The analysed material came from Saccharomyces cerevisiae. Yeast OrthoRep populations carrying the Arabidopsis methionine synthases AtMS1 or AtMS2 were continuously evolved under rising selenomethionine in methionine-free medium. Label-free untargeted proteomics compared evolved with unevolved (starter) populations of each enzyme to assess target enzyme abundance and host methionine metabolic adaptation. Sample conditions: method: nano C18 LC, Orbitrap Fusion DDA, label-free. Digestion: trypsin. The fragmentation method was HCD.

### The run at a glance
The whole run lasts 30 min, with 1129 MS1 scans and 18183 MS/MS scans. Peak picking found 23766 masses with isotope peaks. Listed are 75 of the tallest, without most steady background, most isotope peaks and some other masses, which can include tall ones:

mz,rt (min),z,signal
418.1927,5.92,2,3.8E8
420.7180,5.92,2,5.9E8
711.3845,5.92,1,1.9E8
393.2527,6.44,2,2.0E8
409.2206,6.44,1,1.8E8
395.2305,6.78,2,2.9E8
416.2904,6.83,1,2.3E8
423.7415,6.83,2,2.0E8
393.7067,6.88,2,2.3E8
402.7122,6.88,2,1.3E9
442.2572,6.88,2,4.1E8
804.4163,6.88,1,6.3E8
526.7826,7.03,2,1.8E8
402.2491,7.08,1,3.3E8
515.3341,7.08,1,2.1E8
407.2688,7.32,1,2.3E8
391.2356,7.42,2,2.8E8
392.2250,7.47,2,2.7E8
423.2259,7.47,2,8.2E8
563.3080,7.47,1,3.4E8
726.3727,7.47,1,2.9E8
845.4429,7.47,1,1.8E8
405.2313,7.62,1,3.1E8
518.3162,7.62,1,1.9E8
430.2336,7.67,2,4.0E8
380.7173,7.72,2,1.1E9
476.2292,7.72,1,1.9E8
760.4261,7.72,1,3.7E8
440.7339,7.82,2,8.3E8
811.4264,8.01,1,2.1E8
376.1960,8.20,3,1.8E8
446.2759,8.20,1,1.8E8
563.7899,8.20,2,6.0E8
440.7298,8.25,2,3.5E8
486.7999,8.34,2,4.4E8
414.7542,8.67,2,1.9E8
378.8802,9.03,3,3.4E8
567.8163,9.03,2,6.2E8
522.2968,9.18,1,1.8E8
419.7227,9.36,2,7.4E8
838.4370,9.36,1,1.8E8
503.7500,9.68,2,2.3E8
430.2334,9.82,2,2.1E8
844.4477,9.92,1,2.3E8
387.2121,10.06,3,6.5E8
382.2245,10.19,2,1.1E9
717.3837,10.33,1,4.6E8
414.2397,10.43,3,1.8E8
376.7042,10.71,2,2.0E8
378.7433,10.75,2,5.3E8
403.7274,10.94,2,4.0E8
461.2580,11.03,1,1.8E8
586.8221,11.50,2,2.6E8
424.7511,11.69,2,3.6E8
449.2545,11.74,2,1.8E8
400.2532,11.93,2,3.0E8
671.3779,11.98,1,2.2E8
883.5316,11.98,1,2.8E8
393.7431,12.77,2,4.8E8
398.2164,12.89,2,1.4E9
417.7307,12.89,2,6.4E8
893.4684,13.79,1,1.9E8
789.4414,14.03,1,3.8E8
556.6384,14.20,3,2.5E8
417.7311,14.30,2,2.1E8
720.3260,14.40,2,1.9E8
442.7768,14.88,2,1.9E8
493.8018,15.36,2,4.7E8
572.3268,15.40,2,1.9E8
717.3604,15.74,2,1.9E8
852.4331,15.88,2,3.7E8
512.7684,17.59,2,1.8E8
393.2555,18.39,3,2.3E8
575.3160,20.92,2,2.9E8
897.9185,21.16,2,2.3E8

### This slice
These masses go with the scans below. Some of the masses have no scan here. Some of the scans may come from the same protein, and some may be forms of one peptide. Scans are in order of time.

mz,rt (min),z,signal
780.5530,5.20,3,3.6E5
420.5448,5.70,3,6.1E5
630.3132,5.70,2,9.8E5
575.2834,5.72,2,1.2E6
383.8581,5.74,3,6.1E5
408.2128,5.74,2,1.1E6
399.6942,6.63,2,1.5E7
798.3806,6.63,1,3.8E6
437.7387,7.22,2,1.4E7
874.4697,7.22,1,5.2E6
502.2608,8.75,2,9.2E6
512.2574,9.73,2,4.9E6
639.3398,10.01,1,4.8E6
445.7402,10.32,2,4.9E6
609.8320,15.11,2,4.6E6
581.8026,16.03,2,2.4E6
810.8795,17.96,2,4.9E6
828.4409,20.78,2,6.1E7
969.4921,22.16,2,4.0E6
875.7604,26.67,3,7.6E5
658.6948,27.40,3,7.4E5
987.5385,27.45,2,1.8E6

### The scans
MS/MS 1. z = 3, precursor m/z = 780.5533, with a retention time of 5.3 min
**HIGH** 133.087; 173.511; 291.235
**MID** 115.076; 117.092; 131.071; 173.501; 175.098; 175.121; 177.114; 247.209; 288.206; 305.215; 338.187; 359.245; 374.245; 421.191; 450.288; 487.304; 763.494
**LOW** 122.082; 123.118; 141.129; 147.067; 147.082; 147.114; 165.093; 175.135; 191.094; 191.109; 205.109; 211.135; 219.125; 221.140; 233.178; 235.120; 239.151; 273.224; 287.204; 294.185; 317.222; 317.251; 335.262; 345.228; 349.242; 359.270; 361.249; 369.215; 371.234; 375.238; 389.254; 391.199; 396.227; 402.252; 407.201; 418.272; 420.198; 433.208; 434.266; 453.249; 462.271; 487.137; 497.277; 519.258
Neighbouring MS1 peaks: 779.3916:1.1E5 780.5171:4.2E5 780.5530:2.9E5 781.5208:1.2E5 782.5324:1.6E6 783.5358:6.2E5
First choice: no peptide assigned

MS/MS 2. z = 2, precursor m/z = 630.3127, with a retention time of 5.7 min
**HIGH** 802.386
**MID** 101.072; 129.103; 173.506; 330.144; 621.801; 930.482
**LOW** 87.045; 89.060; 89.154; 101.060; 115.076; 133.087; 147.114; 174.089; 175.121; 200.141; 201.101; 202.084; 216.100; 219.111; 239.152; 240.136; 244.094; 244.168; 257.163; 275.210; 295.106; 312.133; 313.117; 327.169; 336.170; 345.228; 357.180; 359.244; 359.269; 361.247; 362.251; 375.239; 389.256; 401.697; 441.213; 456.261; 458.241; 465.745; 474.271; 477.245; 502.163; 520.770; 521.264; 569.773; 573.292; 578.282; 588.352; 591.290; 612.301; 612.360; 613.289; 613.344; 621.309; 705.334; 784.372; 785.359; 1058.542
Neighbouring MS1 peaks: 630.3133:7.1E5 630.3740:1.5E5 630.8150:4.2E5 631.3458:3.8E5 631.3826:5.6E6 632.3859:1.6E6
First choice: NSQKPNNSQSR
Confidence: confident, 99%
Protein: Transposon Ty1-NL1 Gag-Pol polyprotein (TY1B-NL1, Q12112) (or a close relative)
What each peak is: Q immonium (101.072), a2 (174.089), y1 (175.121), b2 (202.084), SQ internal (216.100), QK internal (257.163), b3-H2O (312.133), b3-NH3 (313.117), b3 (330.144), y7^2 (401.697), b4-NH3 (441.213), b4 (458.241), y8^2 (465.745), y4 (477.245), y9-H2O^2 (520.770), y9-NH3^2 (521.264), y10^2 (573.292), y5 (591.290), precursor-H2O^2 (621.309), precursor-NH3^2 (621.801), y6 (705.334), y7-H2O (784.372), y7-NH3 (785.359), y7 (802.386), y8 (930.482), y9 (1058.542)

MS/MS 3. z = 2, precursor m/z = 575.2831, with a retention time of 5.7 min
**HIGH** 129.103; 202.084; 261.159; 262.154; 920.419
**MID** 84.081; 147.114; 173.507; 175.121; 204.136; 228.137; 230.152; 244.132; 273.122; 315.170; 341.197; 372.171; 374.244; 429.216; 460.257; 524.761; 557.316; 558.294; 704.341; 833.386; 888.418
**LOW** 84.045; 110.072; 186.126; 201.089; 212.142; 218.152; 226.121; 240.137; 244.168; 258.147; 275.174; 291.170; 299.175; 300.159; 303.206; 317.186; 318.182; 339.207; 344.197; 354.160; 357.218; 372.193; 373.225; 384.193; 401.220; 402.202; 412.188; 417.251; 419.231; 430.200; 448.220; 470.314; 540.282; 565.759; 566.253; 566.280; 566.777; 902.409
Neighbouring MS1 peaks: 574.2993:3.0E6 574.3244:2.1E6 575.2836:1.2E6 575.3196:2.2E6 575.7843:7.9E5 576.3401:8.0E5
First choice: TKSEQQADSR
Confidence: confident, 99%
Protein: Cystathionine beta-synthase (CYS4, P32582)
What each peak is: E-H2O immonium (84.045), K-NH3 immonium (84.081), y1 (175.121), b2-H2O (212.142), b2 (230.152), y2 (262.154), b3-H2O (299.175), b3-NH3 (300.159), b3 (317.186), y4 (448.220), y9^2 (524.761), precursor-H2O^2 (566.280), precursor-NH3^2 (566.777), y6 (704.341), y7 (833.386), b8 (888.418), y8-H2O (902.409), y8 (920.419)

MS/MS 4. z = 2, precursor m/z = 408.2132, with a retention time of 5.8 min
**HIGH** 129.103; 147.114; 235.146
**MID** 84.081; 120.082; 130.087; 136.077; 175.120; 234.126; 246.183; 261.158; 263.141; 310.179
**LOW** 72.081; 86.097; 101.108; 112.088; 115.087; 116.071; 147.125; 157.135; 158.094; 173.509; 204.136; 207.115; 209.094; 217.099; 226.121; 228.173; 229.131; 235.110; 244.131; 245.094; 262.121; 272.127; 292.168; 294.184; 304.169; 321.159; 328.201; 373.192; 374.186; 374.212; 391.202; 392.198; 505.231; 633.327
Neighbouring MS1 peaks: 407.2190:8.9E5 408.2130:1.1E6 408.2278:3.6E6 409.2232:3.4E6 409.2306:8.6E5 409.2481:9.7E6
First choice: not identified

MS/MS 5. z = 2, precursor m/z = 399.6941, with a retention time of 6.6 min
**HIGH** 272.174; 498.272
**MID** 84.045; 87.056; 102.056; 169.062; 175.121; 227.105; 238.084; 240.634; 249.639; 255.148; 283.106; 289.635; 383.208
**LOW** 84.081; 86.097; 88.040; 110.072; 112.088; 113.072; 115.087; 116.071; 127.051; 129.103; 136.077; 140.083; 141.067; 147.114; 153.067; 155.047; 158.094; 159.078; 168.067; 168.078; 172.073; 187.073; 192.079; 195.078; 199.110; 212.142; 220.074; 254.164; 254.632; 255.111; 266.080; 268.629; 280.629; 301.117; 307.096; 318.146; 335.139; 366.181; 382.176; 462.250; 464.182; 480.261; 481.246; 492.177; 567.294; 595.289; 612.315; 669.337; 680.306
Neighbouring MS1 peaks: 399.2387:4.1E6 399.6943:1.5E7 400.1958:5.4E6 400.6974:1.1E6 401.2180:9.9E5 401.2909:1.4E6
First choice: EGNPEPR
Confidence: confident, 99%
Protein: Dihydroorotate dehydrogenase (fumarate) (URA1, P28272)
What each peak is: E-H2O immonium (84.045), N immonium (87.056), a1 (102.056), R-NH3 immonium (112.088), y1-NH3 (158.094), a2 (159.078), b2-H2O (169.062), GN internal (172.073), y1 (175.121), b2 (187.073), PE-CO internal (199.110), PE internal (227.105), y4-H2O^2 (240.634), y4^2 (249.639), y2-H2O (254.164), y2-NH3 (255.148), y2 (272.174), b3-H2O (283.106), b3 (301.117), y3-H2O (383.208), y4-H2O (480.261), y4-NH3 (481.246), y4 (498.272), y5-NH3 (595.289), y5 (612.315), y6 (669.337)

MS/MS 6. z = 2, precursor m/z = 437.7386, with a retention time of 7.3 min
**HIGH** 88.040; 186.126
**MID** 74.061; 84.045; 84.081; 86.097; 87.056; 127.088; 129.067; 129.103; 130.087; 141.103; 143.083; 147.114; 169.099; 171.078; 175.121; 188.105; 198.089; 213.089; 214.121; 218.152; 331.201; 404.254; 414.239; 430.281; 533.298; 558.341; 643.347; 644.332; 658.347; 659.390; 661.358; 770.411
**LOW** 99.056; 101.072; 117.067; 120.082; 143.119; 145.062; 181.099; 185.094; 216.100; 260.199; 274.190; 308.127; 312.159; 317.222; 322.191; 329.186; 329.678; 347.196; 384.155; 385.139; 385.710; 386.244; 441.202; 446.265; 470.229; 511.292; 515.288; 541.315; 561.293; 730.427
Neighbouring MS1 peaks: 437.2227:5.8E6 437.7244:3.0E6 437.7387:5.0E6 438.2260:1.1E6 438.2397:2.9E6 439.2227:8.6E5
First choice: NVQESGIK
Confidence: confident, 99%
Protein: Biotin synthase, mitochondrial (BIO2, P32451)
What each peak is: E-H2O immonium (84.045), K-NH3 immonium (84.081), L/I immonium (86.097), a1 (87.056), Q immonium (101.072), y1-H2O (129.103), y1-NH3 (130.087), y1 (147.114), a2 (186.126), b2 (214.121), y2 (260.199), y3 (317.222), y4-H2O (386.244), y4 (404.254), y5-H2O (515.288), y5 (533.298), y6-H2O (643.347), y6-NH3 (644.332), y6 (661.358)

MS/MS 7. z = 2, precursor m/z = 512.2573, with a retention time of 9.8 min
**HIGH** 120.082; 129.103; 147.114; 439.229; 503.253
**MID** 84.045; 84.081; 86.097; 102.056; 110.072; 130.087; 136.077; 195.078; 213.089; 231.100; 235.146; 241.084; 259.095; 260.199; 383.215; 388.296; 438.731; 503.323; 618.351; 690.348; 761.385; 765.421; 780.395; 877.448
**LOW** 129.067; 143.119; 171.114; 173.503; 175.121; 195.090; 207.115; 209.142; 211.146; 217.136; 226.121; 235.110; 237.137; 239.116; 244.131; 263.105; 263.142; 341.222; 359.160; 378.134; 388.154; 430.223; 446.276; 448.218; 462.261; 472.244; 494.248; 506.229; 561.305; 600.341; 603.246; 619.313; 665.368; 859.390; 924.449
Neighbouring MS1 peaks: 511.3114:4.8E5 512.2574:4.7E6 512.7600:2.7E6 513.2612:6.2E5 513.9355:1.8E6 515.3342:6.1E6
First choice: EEFDDKLK
Confidence: confident, 99%
Protein: Heat shock protein SSA1 (SSA1, P10591)
What each peak is: E-H2O immonium (84.045), K-NH3 immonium (84.081), L/I immonium (86.097), a1 (102.056), F immonium (120.082), y1-H2O (129.103), y1-NH3 (130.087), y1 (147.114), a2 (231.100), FD-CO internal (235.110), b2-H2O (241.084), DK internal (244.131), b2 (259.095), y2 (260.199), FD internal (263.105), DDK internal (359.160), FDD internal (378.134), y6^2 (383.215), b3-H2O (388.154), y3 (388.296), y7-H2O^2 (438.731), DDKL internal (472.244), precursor-H2O^2 (503.253), y4 (503.323), FDDK internal (506.229), y5-H2O (600.341), y5 (618.351), y6 (765.421), b7-H2O (859.390)

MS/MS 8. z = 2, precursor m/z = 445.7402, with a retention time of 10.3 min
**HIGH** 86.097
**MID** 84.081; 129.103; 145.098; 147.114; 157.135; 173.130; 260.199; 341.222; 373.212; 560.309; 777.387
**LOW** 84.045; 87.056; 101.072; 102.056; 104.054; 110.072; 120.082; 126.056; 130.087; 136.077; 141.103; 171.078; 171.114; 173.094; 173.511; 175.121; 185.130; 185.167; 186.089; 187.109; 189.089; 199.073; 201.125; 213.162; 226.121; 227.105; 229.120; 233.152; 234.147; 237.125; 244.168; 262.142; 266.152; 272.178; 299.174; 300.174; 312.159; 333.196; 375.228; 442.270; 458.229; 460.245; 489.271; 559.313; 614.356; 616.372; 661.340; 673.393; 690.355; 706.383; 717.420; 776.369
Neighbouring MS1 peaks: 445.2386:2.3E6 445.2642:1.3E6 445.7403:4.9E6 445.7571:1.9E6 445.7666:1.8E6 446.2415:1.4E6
First choice: ISMVSPEK
Confidence: confident, 99%
Protein: Coatomer subunit gamma (SEC21, P32074)
What each peak is: E-H2O immonium (84.045), K-NH3 immonium (84.081), L/I immonium (86.097), E immonium (102.056), M immonium (104.054), y1-H2O (129.103), y1-NH3 (130.087), y1 (147.114), a2 (173.130), b2 (201.125), y3 (373.212), y4 (460.245), y5 (559.313), y6 (690.355), y7 (777.387)

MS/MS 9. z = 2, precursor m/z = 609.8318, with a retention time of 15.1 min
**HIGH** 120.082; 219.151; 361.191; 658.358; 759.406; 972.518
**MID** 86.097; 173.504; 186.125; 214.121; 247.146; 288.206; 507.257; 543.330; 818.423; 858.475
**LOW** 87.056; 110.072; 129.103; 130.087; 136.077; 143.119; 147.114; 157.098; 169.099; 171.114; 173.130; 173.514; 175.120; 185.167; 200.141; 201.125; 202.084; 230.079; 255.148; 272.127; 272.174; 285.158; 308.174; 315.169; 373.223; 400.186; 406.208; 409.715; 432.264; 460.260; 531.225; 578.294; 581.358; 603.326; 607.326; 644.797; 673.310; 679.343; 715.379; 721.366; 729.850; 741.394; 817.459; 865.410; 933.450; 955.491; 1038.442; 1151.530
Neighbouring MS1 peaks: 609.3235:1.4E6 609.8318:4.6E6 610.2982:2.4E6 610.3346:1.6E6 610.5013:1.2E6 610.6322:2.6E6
First choice: FVNVTN[+0.9840]GITPR
Confidence: confident, 99%
Protein: Glycogen phosphorylase (GPH1, P06738)
What each peak is: L/I immonium (86.097), N immonium (87.056), F immonium (120.082), GI-CO internal (143.119), GI internal (171.114), VT-CO internal (173.130), y1 (175.120), VN-CO internal (186.125), VT internal (201.125), VN internal (214.121), a2 (219.151), b2 (247.146), y2-NH3 (255.148), y2 (272.174), NVT internal (315.169), b3 (361.191), y3 (373.223), a4 (432.264), b4 (460.260), y5 (543.330), y6 (658.358), y7-H2O (741.394), y7 (759.406), y8 (858.475), y9-NH3 (955.491), y9 (972.518)

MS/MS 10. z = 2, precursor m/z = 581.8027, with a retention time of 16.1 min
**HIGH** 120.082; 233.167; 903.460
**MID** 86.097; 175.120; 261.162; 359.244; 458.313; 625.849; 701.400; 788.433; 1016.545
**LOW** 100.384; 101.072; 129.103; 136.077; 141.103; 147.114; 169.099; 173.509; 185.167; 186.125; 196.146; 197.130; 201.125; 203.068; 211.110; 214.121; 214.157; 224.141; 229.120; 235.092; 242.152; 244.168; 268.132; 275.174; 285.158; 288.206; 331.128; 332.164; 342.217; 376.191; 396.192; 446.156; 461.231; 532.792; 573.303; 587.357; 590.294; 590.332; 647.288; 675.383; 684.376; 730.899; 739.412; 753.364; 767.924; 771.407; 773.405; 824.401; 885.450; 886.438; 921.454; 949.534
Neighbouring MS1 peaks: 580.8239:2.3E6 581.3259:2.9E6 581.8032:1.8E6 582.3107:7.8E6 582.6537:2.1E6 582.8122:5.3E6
First choice: QLPAYWEQK
Confidence: fairly confident, 90%
Protein: Cysteine--tRNA ligase (YNL247W, P53852)
What each peak is: L/I immonium (86.097), a1 (101.072), y1-H2O (129.103), Y immonium (136.077), y1 (147.114), a2 (214.157), b2-H2O (224.141), b2 (242.152), y2 (275.174), y7^2 (461.231), b5 (573.303), y4 (590.294), y5 (753.364), y6 (824.401), y7 (921.454)

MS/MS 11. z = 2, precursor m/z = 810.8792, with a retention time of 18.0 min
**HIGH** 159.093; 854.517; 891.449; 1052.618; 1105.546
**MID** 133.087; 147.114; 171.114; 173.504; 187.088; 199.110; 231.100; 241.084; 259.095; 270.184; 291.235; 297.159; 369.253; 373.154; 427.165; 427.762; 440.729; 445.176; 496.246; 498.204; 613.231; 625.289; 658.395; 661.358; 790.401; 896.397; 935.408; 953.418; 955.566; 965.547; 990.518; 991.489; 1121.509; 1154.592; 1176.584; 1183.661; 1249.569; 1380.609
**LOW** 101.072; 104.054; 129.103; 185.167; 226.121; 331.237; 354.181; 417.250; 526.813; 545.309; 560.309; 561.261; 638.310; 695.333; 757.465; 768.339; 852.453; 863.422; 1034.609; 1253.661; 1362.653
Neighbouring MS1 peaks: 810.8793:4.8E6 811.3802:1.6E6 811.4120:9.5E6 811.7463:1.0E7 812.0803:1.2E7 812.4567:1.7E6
First choice: EEWADVTETNDALK
Confidence: confident, 99%
Protein: Synaptobrevin homolog YKT6 (YKT6, P36015)
What each peak is: y1-H2O (129.103), y1 (147.114), W immonium (159.093), a2 (231.100), b2-H2O (241.084), b2 (259.095), y3 (331.237), WAD internal (373.154), b3-H2O (427.165), b3 (445.176), b4-H2O (498.204), y5 (560.309), b5-H2O (613.231), y6 (661.358), y7 (790.401), y8 (891.449), y9 (990.518), y10 (1105.546), y11 (1176.584), y12 (1362.653)

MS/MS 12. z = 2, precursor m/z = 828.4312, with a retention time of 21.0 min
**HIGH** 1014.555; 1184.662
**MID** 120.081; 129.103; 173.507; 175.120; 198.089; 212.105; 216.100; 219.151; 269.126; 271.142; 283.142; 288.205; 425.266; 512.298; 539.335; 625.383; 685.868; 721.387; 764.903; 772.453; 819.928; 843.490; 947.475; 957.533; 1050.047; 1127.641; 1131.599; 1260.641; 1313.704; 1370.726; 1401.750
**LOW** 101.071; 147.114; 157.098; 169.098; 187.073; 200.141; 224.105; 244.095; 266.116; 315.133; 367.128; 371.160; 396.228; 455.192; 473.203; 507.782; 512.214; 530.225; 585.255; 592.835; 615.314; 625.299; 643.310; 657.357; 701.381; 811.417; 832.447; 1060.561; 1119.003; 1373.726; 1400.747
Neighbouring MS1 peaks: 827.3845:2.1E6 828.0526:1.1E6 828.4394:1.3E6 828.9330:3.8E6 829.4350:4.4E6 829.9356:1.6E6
First choice: NPAIEALDSDQELIK
Confidence: confident, 99%
Protein: IML2-like protein YKR018C (YKR018C, P36114) (or a close relative)
What each peak is: Q immonium (101.071), y1-H2O (129.103), y1 (147.114), b2 (212.105), b3-NH3 (266.116), b3 (283.142), b4 (396.228), precursor-NH3^2 (819.928), y7 (832.447), y8 (947.475), y9 (1060.561), y10 (1131.599), y11 (1260.641), y12 (1373.726)

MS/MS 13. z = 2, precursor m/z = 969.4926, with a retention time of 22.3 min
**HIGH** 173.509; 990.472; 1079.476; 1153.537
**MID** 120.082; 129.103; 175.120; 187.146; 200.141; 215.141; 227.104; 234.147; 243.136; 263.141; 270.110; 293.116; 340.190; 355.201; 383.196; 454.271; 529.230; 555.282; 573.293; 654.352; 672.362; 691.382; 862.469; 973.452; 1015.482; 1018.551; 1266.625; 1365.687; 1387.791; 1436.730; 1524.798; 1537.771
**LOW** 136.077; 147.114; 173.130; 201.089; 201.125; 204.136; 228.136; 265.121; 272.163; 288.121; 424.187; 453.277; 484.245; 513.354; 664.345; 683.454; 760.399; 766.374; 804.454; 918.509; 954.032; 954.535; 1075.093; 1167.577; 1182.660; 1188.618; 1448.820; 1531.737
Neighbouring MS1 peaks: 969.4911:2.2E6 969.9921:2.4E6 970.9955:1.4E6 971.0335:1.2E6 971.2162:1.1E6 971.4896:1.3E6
First choice: AESITAVLYPNDNFAQGK
Confidence: confident, 99%
Protein: Glycogen phosphorylase (GPH1, P06738)
What each peak is: F immonium (120.082), y1-H2O (129.103), Y immonium (136.077), y1 (147.114), SI-CO internal (173.130), IT-CO internal (187.146), b2 (201.089), SI internal (201.125), y2 (204.136), IT internal (215.141), b3-H2O (270.110), TAV internal (272.163), b3 (288.121), b4-H2O (383.196), b5-H2O (484.245), b6-H2O (555.282), b6 (573.293), b7-H2O (654.352), y6 (664.345), b7 (672.362), y9-NH3 (973.452), y9 (990.472), y10 (1153.537), y11 (1266.625), y12 (1365.687), y13 (1436.730), y14 (1537.771)

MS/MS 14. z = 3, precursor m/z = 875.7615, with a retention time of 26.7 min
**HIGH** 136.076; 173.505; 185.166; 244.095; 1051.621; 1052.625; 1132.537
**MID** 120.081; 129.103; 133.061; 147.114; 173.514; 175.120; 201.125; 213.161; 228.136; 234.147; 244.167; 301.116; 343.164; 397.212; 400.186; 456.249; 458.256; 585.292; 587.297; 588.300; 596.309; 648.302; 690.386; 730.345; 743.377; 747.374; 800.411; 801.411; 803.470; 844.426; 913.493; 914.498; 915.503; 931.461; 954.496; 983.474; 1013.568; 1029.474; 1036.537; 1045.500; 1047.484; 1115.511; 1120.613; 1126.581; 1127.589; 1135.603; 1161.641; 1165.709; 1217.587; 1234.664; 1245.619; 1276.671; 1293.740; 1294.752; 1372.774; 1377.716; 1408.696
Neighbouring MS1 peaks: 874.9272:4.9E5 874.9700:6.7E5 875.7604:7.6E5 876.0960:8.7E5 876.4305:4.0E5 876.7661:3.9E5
First choice: GVTNFEVGDQVAYISNSTFAQYSK
Confidence: confident, 99%
Protein: Probable quinone oxidoreductase (ZTA1, P38230)
What each peak is: F immonium (120.081), a2 (129.103), Y immonium (136.076), y1 (147.114), y2 (234.147), GDQ internal (301.116), DQV internal (343.164), y3 (397.212), VGDQ internal (400.186), y5 (596.309), b6 (648.302), b7-NH3 (730.345), y6 (743.377), b7 (747.374), y7 (844.426), y8 (931.461), b10-H2O (1029.474), y9 (1045.500), b10 (1047.484), y10-NH3 (1115.511), y10 (1132.537), b12 (1217.587), y11 (1245.619), y12 (1408.696)
Likely interfering peptide: DQETDFVLNVEPWR, charge 2, m/z 874.43; its peaks: y1 (175.120), b2 (244.095), y3 (458.256), y4 (587.297), y6 (800.411), y7 (913.493)

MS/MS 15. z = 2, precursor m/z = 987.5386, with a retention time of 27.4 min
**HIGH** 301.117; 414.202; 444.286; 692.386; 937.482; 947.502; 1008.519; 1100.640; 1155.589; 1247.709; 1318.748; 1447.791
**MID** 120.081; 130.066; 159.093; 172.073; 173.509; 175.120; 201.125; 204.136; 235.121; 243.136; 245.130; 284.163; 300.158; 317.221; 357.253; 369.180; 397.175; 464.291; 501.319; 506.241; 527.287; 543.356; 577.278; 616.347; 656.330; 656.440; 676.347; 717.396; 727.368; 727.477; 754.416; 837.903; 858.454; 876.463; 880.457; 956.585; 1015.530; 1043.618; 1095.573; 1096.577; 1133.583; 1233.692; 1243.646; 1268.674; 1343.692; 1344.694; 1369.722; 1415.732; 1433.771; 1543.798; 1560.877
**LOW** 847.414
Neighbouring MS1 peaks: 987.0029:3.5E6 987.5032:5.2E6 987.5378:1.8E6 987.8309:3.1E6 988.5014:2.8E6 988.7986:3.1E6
First choice: NGELLEAFGSGTAAIVSPIK
Confidence: confident, 99%
Protein: Branched-chain-amino-acid aminotransferase, cytosolic (BAT2, P47176)
What each peak is: F immonium (120.081), b2 (172.073), VSP internal (284.163), GEL internal (300.158), b3 (301.117), y3 (357.253), b4-NH3 (397.175), b4 (414.202), y4 (444.286), b5 (527.287), y5 (543.356), b6 (656.330), y6 (656.440), b7 (727.368), y7 (727.477), y10 (956.585), y11 (1043.618), y12 (1100.640), y13 (1247.709), y14 (1318.748), y15 (1447.791), y16 (1560.877)
Likely interfering peptide: ISTEGAATFFGAQPMFLGK, charge 2, m/z 987.00; its peaks: b2 (201.125), y2 (204.136), y3 (317.221), y4 (464.291), y6 (692.386), y10 (1095.573), y12 (1343.692)

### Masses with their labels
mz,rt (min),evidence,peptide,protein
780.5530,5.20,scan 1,unknown,-
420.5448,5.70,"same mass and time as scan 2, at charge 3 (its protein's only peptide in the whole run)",NSQKPNNSQSR,TY1B-NL1 (or a close relative) (rests on one peptide)
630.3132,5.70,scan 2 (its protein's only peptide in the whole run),NSQKPNNSQSR,TY1B-NL1 (or a close relative) (rests on one peptide)
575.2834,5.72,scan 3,TKSEQQADSR,CYS4
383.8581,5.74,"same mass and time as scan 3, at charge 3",TKSEQQADSR,CYS4
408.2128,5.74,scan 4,unknown,-
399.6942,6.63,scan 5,EGNPEPR,URA1
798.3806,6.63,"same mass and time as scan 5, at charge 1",EGNPEPR,URA1
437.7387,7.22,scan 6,NVQESGIK,BIO2
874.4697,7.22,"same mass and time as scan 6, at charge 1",NVQESGIK,BIO2
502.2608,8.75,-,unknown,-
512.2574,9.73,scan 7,EEFDDKLK,SSA1
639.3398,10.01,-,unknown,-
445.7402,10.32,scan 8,ISMVSPEK,SEC21
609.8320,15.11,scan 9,FVNVTN[+0.9840]GITPR,GPH1
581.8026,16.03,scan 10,QLPAYWEQK,YNL247W
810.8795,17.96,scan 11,EEWADVTETNDALK,YKT6
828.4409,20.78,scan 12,NPAIEALDSDQELIK,YKR018C (or a close relative)
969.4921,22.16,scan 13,AESITAVLYPNDNFAQGK,GPH1
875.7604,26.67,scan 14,GVTNFEVGDQVAYISNSTFAQYSK,ZTA1
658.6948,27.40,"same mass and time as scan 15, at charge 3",NGELLEAFGSGTAAIVSPIK,BAT2
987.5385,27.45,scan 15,NGELLEAFGSGTAAIVSPIK,BAT2

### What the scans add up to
- Scans 9 and 13: 2 peptides of Glycogen phosphorylase (GPH1, P06738). These scans cover residues 331-348 and 532-542 of its 902 residues.